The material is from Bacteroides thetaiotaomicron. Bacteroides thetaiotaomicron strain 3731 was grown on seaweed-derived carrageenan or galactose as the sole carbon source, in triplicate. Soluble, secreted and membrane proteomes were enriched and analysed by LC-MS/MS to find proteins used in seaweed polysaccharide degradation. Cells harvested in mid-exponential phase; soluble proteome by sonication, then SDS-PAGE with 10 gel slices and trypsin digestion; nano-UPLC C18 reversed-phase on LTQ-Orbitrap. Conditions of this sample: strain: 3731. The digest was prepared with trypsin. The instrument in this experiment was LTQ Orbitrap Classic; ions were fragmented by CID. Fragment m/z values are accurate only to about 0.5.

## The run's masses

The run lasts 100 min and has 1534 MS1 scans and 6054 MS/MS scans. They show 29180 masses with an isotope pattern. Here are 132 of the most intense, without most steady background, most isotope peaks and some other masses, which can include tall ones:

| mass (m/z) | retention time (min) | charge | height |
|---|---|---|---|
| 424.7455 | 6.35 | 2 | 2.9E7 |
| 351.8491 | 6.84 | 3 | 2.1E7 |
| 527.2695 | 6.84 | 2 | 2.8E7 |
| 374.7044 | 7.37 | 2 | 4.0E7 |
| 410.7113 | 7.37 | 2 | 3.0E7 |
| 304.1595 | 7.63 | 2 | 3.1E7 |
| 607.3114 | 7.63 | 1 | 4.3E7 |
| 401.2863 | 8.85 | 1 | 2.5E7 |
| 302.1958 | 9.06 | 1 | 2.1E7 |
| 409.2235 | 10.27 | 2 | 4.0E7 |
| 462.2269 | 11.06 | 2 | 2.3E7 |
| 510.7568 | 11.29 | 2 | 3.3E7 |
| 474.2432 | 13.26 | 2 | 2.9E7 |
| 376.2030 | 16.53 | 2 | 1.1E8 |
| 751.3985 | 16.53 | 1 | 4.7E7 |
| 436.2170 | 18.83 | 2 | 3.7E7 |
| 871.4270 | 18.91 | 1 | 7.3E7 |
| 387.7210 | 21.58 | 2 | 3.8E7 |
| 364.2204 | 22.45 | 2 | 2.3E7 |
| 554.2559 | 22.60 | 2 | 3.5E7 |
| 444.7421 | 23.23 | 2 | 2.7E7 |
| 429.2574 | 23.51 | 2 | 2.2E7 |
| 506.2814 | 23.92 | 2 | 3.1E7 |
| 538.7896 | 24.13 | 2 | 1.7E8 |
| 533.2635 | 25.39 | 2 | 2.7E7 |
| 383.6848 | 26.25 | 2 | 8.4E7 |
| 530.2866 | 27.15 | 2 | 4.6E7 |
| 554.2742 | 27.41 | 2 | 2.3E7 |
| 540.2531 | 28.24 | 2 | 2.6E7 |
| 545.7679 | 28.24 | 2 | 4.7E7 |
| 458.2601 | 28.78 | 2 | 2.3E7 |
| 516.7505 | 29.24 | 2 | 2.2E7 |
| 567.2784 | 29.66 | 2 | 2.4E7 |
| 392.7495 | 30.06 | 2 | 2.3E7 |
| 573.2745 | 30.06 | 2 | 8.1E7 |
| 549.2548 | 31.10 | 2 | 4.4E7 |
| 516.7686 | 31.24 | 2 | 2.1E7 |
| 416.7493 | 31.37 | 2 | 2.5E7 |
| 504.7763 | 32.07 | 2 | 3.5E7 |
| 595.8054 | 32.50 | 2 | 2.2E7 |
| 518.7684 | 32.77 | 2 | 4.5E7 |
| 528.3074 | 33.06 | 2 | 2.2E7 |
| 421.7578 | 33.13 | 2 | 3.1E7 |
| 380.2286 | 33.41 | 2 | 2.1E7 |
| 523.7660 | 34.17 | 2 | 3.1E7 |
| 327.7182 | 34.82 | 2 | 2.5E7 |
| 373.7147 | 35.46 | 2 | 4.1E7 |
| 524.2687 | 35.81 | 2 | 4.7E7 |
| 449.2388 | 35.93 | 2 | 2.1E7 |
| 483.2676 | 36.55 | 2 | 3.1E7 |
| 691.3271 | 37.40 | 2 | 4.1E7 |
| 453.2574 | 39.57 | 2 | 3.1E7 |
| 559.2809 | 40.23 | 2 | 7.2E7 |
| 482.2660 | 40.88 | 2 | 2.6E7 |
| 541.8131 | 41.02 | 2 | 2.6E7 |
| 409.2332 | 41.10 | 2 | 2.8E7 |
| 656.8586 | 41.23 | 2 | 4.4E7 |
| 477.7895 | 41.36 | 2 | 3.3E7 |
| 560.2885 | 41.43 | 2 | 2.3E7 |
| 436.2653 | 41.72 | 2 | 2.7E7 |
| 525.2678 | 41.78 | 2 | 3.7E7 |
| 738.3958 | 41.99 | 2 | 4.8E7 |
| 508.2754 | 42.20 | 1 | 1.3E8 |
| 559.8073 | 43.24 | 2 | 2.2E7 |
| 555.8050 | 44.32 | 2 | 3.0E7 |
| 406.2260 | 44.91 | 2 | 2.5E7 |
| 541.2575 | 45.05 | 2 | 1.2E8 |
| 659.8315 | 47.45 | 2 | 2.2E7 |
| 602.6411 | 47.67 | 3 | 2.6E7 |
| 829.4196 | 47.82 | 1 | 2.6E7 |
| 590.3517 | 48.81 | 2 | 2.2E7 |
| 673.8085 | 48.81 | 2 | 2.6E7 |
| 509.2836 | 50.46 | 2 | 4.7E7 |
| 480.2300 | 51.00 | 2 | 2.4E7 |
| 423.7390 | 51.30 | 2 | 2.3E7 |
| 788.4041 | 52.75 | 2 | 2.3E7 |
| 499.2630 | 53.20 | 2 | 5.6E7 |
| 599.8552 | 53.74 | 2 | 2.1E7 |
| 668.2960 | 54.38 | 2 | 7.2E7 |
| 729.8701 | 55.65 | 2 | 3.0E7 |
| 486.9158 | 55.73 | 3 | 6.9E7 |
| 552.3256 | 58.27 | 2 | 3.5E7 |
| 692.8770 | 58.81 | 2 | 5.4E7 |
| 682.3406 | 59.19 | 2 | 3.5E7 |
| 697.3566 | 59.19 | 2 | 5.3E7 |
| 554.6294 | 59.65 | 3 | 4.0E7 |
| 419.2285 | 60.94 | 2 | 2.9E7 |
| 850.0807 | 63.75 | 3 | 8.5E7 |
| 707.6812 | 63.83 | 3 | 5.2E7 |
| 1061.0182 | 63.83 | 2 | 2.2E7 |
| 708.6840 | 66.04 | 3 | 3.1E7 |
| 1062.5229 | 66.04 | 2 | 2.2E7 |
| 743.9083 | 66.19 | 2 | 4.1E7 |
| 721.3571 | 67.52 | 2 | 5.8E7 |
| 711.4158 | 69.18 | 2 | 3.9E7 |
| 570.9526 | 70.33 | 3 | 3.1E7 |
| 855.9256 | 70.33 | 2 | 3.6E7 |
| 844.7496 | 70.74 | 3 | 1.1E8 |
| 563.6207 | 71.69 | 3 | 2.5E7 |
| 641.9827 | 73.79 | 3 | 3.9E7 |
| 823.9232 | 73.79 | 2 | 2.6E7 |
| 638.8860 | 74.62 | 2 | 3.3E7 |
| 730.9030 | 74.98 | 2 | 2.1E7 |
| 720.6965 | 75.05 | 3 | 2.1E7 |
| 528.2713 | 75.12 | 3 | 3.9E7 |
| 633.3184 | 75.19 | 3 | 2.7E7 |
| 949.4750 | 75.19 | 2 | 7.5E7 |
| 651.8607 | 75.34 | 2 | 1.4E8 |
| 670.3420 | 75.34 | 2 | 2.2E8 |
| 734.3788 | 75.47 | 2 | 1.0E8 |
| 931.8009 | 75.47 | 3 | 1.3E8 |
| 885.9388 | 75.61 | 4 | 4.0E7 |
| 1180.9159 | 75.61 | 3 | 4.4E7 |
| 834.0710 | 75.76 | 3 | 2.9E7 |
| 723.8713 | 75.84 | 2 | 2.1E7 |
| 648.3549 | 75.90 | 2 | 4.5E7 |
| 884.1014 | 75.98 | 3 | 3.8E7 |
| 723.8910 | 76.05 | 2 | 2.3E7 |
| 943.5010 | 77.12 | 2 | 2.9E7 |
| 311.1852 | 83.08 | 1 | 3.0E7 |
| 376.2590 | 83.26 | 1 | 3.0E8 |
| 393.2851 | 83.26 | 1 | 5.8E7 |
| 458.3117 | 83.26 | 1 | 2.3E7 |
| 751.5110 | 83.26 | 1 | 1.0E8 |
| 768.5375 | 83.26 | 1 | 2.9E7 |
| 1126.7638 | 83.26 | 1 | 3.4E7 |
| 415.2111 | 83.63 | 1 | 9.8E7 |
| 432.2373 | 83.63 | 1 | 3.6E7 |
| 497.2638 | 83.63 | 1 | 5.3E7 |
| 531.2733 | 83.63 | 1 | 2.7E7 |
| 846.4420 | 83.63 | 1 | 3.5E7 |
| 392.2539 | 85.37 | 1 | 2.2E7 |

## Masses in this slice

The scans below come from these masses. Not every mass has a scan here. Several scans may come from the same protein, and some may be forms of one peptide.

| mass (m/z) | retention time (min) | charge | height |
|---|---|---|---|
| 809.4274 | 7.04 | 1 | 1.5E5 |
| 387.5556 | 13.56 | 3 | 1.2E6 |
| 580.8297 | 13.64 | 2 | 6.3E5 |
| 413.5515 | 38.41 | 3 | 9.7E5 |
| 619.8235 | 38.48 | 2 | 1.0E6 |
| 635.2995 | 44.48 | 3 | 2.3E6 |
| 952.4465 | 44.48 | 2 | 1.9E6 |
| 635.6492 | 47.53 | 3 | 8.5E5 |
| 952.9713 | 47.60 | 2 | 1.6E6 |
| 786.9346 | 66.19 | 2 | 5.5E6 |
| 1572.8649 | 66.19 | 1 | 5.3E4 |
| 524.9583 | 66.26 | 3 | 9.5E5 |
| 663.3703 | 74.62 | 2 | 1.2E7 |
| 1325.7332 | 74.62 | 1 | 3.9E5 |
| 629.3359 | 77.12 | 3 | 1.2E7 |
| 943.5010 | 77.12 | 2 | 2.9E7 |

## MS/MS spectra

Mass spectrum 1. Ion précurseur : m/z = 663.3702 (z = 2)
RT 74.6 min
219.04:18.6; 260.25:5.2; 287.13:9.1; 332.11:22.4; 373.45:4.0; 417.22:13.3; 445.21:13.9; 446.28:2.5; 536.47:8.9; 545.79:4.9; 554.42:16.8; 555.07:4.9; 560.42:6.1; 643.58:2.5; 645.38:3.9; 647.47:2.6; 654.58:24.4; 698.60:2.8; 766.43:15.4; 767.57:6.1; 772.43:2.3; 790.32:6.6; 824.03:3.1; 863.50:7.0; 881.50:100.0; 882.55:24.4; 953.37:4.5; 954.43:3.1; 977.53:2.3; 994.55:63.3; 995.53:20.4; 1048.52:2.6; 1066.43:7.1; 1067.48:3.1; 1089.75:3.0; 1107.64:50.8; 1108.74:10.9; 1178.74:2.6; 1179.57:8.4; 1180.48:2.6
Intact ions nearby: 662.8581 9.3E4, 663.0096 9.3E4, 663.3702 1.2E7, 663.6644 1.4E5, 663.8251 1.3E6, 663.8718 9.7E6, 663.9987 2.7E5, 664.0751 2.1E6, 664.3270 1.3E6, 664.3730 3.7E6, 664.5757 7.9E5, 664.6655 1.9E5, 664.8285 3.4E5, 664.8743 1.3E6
Call: FALIDTEYILK
Conf.: very strong
Peaks accounted for:
m/z 219.04: b2+
m/z 260.25: y2+
m/z 332.11: b3+
m/z 373.45: y3+
m/z 417.22: a4+
m/z 445.21: b4+
m/z 446.28: b4+ isotope
m/z 536.47: y4+
m/z 554.42: y9++
m/z 560.42: b5+
m/z 647.47: y5-H2O+
m/z 654.58: prec-H2O++
m/z 766.43: y6+
m/z 767.57: y6+ isotope
m/z 772.43: b7-H2O+
m/z 790.32: b7+
m/z 863.50: y7-H2O+
m/z 881.50: y7+
m/z 882.55: y7+ isotope
m/z 953.37: b8+
m/z 954.43: b8+ isotope
m/z 977.53: y8-NH3+
m/z 994.55: y8+
m/z 995.53: y8+ isotope
m/z 1048.52: b9-H2O+
m/z 1066.43: b9+
m/z 1067.48: b9+ isotope
m/z 1089.75: y9-H2O+
m/z 1107.64: y9+
m/z 1108.74: y9+ isotope
m/z 1178.74: y10+
m/z 1179.57: b10+
m/z 1180.48: b10+ isotope

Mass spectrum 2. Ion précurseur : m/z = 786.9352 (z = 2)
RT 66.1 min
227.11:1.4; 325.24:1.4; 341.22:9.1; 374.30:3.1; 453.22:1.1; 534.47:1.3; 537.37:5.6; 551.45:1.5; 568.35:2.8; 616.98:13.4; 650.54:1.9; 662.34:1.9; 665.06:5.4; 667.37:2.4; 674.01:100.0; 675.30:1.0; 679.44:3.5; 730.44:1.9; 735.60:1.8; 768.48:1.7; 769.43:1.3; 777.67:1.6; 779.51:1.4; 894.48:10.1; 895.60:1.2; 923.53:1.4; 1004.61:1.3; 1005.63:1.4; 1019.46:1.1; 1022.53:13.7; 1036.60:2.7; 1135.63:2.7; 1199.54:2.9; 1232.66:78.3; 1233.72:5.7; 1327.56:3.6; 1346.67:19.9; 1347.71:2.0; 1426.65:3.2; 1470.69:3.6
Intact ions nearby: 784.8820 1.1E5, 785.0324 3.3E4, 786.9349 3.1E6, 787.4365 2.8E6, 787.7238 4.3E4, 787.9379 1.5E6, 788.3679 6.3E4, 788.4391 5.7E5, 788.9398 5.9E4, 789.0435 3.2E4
Call: LINPIQDEIYGAVK
Conf.: very strong
Peaks accounted for:
m/z 341.22: b3+
m/z 374.30: y4+
m/z 537.37: y5+
m/z 568.35: y10++
m/z 616.98: y11++
m/z 665.06: y12-H2O++
m/z 674.01: y12++
m/z 679.44: b6+
m/z 894.48: y8+
m/z 895.60: y8+ isotope
m/z 923.53: b8+
m/z 1022.53: y9+
m/z 1036.60: b9+
m/z 1135.63: y10+
m/z 1199.54: b10+
m/z 1232.66: y11+
m/z 1233.72: y11+ isotope
m/z 1327.56: b12+
m/z 1346.67: y12+
m/z 1347.71: y12+ isotope
m/z 1426.65: b13+

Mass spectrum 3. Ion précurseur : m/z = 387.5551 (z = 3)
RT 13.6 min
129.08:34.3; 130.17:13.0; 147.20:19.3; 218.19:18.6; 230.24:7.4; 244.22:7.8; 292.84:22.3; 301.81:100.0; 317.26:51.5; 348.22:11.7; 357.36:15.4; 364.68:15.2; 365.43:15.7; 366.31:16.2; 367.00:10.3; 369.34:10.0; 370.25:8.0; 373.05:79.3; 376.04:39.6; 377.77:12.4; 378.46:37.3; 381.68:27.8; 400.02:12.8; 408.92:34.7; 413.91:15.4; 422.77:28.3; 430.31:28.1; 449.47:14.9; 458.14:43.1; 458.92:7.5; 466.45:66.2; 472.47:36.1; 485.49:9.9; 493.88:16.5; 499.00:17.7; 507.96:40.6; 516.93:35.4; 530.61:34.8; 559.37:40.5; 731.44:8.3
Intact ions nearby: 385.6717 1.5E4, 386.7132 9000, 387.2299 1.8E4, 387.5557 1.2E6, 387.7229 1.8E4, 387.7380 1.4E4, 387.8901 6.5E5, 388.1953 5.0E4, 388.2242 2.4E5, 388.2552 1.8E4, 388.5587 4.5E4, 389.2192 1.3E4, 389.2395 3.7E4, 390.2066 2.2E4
Call: TKKEDEIVAK
Conf.: very strong
Peaks accounted for:
m/z 129.08: y1-H2O+
m/z 147.20: y1+
m/z 218.19: y2+
m/z 230.24: b2+
m/z 244.22: b4++
m/z 292.84: b5-H2O++
m/z 301.81: b5++
m/z 317.26: y3+
m/z 357.36: b6-H2O++
m/z 366.31: b6++
m/z 381.68: prec-H2O+++
m/z 413.91: b7-H2O++
m/z 422.77: b7++
m/z 430.31: y4+
m/z 466.45: y8++
m/z 472.47: b8++
m/z 499.00: b9-H2O++
m/z 507.96: b9++
m/z 530.61: y9++
m/z 559.37: y5+
m/z 731.44: b6+

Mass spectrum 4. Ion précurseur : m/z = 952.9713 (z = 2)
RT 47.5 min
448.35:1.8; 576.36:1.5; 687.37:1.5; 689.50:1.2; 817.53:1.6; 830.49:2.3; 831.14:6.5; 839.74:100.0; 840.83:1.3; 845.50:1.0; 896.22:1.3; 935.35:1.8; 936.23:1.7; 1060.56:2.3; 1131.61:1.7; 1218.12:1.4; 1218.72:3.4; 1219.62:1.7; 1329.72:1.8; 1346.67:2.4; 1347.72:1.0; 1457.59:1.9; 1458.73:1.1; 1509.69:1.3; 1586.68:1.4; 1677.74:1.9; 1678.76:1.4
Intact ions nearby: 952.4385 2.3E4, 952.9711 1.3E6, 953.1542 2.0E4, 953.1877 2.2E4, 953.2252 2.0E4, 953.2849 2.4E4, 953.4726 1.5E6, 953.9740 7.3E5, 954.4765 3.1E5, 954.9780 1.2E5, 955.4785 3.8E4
Call: NIPAYQSANEQLQEATK
Conf.: very strong
Peaks accounted for:
m/z 576.36: y5+
m/z 830.49: y15-H2O++
m/z 839.74: y15++
m/z 1218.72: y11+
m/z 1219.62: y11+ isotope
m/z 1346.67: y12+
m/z 1347.72: y12+ isotope

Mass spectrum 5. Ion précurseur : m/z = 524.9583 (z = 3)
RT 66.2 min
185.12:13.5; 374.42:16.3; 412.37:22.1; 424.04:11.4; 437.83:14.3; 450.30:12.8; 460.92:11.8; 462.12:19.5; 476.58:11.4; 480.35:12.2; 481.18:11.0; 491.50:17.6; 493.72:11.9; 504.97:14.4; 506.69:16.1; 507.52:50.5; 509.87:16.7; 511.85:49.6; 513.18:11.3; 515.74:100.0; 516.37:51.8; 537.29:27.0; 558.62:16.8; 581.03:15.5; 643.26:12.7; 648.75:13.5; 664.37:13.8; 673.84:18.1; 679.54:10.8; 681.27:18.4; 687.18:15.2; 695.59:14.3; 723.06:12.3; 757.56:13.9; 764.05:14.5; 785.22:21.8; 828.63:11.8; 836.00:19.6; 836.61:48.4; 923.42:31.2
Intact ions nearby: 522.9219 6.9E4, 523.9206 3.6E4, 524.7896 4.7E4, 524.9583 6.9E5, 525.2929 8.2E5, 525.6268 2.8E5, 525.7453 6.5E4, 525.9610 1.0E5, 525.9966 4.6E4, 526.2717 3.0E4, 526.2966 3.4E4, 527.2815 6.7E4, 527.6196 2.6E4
Same neutral mass as scan 2, in a different charge state and at about the same time. Recurring here: that scan's b6+, b8+, y4+, y5+ and y12++.
Call: LINPIQDEIYGAVK
Conf.: very strong
Peaks accounted for:
m/z 374.42: y4+
m/z 462.12: b8++
m/z 509.87: b9-H2O++
m/z 511.85: y9++
m/z 537.29: y5+
m/z 664.37: b12++
m/z 673.84: y12++
m/z 679.54: b6+
m/z 923.42: b8+

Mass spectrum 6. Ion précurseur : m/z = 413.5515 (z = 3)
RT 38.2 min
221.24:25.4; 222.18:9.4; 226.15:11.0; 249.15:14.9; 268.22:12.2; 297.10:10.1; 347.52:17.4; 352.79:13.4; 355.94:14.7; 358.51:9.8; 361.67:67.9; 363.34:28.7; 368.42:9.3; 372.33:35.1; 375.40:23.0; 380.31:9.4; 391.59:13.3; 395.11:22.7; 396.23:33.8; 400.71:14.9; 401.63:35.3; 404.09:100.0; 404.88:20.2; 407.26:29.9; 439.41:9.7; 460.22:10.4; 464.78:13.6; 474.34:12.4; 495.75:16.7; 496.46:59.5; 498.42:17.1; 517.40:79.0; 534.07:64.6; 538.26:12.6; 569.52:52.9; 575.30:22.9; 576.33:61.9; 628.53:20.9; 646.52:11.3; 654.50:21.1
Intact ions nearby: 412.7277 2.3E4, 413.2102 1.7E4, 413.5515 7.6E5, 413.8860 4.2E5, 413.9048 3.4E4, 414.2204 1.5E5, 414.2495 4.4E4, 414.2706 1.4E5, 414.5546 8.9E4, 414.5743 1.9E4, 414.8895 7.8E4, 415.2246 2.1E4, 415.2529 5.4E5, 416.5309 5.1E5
Call: KYFGPEGELAK
Conf.: very strong
Peaks accounted for:
m/z 297.10: b5++
m/z 361.67: b6++
m/z 372.33: y7++
m/z 400.71: y8++
m/z 439.41: b3+
m/z 460.22: y4+
m/z 474.34: y9++
m/z 496.46: b4+
m/z 517.40: y5+
m/z 646.52: y6+

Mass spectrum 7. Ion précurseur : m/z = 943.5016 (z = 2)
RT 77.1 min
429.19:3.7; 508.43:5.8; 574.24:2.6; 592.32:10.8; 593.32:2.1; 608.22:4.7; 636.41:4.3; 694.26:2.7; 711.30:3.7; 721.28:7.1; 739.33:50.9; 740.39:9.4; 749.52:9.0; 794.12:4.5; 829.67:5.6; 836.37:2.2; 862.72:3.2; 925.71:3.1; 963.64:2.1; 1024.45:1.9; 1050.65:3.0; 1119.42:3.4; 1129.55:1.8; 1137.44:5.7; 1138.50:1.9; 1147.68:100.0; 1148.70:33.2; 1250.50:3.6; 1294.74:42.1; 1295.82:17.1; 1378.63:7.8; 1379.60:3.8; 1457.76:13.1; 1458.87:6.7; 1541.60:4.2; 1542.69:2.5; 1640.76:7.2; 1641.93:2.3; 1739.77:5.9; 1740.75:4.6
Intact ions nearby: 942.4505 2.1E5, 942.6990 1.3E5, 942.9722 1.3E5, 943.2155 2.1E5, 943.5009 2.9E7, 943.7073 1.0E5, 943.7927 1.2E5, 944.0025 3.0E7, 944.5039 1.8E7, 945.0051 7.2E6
Call: DLAEYFPSTILQYVVK
Conf.: very strong
Peaks accounted for:
m/z 429.19: b4+
m/z 508.43: y4+
m/z 574.24: b5-H2O+
m/z 592.32: b5+
m/z 593.32: b5+ isotope
m/z 636.41: y5+
m/z 711.30: a6+
m/z 721.28: b6-H2O+
m/z 739.33: b6+
m/z 740.39: b6+ isotope
m/z 749.52: y6+
m/z 794.12: y13++
m/z 829.67: y14++
m/z 836.37: b7+
m/z 862.72: y7+
m/z 963.64: y8+
m/z 1024.45: b9+
m/z 1050.65: y9+
m/z 1119.42: b10-H2O+
m/z 1129.55: y10-H2O+
m/z 1137.44: b10+
m/z 1138.50: b10+ isotope
m/z 1147.68: y10+
m/z 1148.70: y10+ isotope
m/z 1250.50: b11+
m/z 1294.74: y11+
m/z 1295.82: y11+ isotope
m/z 1378.63: b12+
m/z 1379.60: b12+ isotope
m/z 1457.76: y12+
m/z 1458.87: y12+ isotope
m/z 1541.60: b13+
m/z 1542.69: b13+ isotope
m/z 1739.77: b15+
m/z 1740.75: b15+ isotope

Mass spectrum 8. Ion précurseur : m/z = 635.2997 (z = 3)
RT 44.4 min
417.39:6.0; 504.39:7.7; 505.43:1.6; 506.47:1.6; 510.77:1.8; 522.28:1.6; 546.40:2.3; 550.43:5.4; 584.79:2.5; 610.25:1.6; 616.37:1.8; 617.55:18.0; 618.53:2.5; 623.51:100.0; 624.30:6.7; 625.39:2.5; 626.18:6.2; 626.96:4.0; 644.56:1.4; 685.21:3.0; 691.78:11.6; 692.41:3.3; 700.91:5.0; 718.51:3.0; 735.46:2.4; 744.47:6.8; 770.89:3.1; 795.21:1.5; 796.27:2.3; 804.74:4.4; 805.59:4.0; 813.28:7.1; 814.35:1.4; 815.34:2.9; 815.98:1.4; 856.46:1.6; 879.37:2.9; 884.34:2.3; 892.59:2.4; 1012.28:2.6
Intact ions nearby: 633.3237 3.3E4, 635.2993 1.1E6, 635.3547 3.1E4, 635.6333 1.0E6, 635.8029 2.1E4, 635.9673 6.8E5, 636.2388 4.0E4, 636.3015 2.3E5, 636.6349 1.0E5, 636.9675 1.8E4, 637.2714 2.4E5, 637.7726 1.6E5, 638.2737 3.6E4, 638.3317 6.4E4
Call: MFQDYQAQSSTLSAAQK
Conf.: very strong
Peaks accounted for:
m/z 417.39: y4+
m/z 504.39: y5+
m/z 505.43: y5+ isotope
m/z 546.40: y11++
m/z 550.43: b9++
m/z 617.55: y6+
m/z 618.53: y6+ isotope
m/z 691.78: y13++ or b12-H2O++
m/z 700.91: b12++
m/z 718.51: y7+
m/z 744.47: b13++
m/z 884.34: b7+
m/z 892.59: y9+

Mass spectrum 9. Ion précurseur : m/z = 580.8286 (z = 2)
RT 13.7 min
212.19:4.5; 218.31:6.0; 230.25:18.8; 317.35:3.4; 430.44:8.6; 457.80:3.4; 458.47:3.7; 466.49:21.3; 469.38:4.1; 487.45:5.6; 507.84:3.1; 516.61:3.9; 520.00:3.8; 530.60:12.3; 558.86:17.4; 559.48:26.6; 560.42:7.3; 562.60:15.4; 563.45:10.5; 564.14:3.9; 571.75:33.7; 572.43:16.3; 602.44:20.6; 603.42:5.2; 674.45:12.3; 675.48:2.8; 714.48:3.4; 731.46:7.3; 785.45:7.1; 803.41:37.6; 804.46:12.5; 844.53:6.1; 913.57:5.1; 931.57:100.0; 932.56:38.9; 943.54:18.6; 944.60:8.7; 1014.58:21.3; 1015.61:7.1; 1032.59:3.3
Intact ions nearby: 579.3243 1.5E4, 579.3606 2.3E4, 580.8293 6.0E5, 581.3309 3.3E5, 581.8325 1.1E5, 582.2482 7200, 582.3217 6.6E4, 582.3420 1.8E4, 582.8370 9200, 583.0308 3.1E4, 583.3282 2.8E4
Same neutral mass as scan 3, in a different charge state and at about the same time. Shared peaks include scan 3's b6+, b9++, y2+, y3+, y4+, y5+, y8++ and y9++.
Call: TKKEDEIVAK
Conf.: very strong
Peaks accounted for:
m/z 212.19: b2-H2O+
m/z 218.31: y2+
m/z 230.25: b2+
m/z 317.35: y3+
m/z 430.44: y4+
m/z 466.49: y8++
m/z 469.38: b4-H2O+
m/z 487.45: b4+
m/z 507.84: b9++
m/z 530.60: y9++
m/z 559.48: y5+
m/z 560.42: y5+ isotope
m/z 571.75: prec-H2O++
m/z 602.44: b5+
m/z 603.42: b5+ isotope
m/z 674.45: y6+
m/z 675.48: y6+ isotope
m/z 714.48: b6-NH3+
m/z 731.46: b6+
m/z 785.45: y7-H2O+
m/z 803.41: y7+
m/z 804.46: y7+ isotope
m/z 844.53: b7+
m/z 913.57: y8-H2O+
m/z 931.57: y8+
m/z 932.56: y8+ isotope
m/z 943.54: b8+
m/z 944.60: b8+ isotope
m/z 1014.58: b9+
m/z 1015.61: b9+ isotope

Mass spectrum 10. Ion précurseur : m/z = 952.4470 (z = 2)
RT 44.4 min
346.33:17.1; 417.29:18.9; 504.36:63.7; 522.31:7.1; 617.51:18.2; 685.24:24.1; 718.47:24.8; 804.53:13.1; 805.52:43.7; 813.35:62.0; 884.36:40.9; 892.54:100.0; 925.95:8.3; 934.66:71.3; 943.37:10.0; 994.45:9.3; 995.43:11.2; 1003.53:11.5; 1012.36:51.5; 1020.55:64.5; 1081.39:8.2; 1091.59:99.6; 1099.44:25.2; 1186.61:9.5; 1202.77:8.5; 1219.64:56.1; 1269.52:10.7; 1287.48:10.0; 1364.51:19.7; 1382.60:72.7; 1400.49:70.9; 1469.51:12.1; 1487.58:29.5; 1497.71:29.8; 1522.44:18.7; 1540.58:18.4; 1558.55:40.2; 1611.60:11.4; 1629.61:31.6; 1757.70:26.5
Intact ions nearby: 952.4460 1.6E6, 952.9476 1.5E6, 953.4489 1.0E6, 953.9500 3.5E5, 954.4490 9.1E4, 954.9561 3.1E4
Same neutral mass as scan 8, in a different charge state and at about the same time. The peaks in common include that scan's b7+, y4+, y5+, y6+, y7+ and y9+.
Call: MFQDYQAQSSTLSAAQK
Conf.: very strong
Peaks accounted for:
m/z 346.33: y3+
m/z 417.29: y4+
m/z 504.36: y5+
m/z 522.31: b4+
m/z 617.51: y6+
m/z 685.24: b5+
m/z 718.47: y7+
m/z 804.53: y15-H2O++
m/z 805.52: y8+
m/z 813.35: b6+
m/z 884.36: b7+
m/z 892.54: y9+
m/z 943.37: prec-H2O++
m/z 994.45: b8-H2O+
m/z 995.43: b8-NH3+
m/z 1003.53: y10-NH3+
m/z 1012.36: b8+
m/z 1020.55: y10+
m/z 1081.39: b9-H2O+
m/z 1091.59: y11+
m/z 1099.44: b9+
m/z 1186.61: b10+
m/z 1219.64: y12+
m/z 1269.52: b11-H2O+
m/z 1287.48: b11+
m/z 1382.60: y13+
m/z 1400.49: b12+
m/z 1469.51: b13-H2O+
m/z 1487.58: b13+
m/z 1497.71: y14+
m/z 1540.58: b14-H2O+
m/z 1558.55: b14+
m/z 1611.60: b15-H2O+
m/z 1629.61: b15+
m/z 1757.70: b16+

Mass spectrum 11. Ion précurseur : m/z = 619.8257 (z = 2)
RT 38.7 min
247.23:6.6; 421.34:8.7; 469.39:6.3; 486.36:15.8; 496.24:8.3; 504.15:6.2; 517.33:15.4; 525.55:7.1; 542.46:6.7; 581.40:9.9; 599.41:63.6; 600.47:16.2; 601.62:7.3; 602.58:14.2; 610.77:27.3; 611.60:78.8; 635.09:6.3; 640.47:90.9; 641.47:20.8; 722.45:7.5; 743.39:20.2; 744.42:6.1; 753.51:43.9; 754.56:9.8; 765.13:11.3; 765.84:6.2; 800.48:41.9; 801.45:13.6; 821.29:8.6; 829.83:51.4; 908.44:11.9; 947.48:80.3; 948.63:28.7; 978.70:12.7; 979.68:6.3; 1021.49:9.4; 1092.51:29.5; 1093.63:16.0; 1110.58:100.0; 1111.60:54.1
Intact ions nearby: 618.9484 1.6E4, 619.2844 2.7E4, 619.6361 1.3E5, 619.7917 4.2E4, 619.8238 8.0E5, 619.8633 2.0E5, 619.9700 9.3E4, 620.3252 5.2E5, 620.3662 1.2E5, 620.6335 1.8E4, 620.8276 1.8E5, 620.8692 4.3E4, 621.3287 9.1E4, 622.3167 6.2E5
Call: KYFGPEGELAK
Conf.: very strong
Peaks accounted for:
m/z 421.34: b3-H2O+
m/z 496.24: b4+
m/z 517.33: y5+
m/z 610.77: prec-H2O++
m/z 722.45: b6+
m/z 743.39: y7+
m/z 744.42: y7+ isotope
m/z 800.48: y8+
m/z 801.45: y8+ isotope
m/z 908.44: b8+
m/z 947.48: y9+
m/z 948.63: y9+ isotope
m/z 1021.49: b9+
m/z 1092.51: b10+
m/z 1093.63: b10+ isotope
m/z 1110.58: y10+
m/z 1111.60: y10+ isotope

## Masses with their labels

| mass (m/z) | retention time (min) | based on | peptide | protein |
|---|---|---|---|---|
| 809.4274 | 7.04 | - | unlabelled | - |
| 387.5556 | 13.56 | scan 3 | TKKEDEIVAK | OmpH family outer membrane protein (A0ABD7U8Y4) |
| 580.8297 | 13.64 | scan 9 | TKKEDEIVAK | OmpH family outer membrane protein (A0ABD7U8Y4) |
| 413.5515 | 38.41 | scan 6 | KYFGPEGELAK | OmpH family outer membrane protein (A0ABD7U8Y4) |
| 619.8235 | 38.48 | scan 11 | KYFGPEGELAK | OmpH family outer membrane protein (A0ABD7U8Y4) |
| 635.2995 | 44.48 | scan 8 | MFQDYQAQSSTLSAAQK | OmpH family outer membrane protein (A0ABD7U8Y4) |
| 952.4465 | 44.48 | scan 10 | MFQDYQAQSSTLSAAQK | OmpH family outer membrane protein (A0ABD7U8Y4) |
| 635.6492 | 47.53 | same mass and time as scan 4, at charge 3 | NIPAYQSANEQLQEATK | OmpH family outer membrane protein (A0ABD7U8Y4) |
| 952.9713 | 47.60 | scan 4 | NIPAYQSANEQLQEATK | OmpH family outer membrane protein (A0ABD7U8Y4) |
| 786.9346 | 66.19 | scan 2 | LINPIQDEIYGAVK | OmpH family outer membrane protein (A0ABD7U8Y4) |
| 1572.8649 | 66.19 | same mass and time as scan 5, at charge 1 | LINPIQDEIYGAVK | OmpH family outer membrane protein (A0ABD7U8Y4) |
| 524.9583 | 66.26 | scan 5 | LINPIQDEIYGAVK | OmpH family outer membrane protein (A0ABD7U8Y4) |
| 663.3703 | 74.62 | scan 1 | FALIDTEYILK | OmpH family outer membrane protein (A0ABD7U8Y4) |
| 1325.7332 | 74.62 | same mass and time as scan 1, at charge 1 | FALIDTEYILK | OmpH family outer membrane protein (A0ABD7U8Y4) |
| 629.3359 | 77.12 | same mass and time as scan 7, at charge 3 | DLAEYFPSTILQYVVK | rpsI |
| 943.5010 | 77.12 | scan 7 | DLAEYFPSTILQYVVK | rpsI |

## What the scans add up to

- Scans 1, 2, 3, 4, 5, 6, 8, 9, 10 and 11: 6 peptides of OmpH family outer membrane protein (KQP68_04960, A0ABD7U8Y4). These scans cover residues 23-50, 66-92, 102-112 and 117-130 of its 171 residues.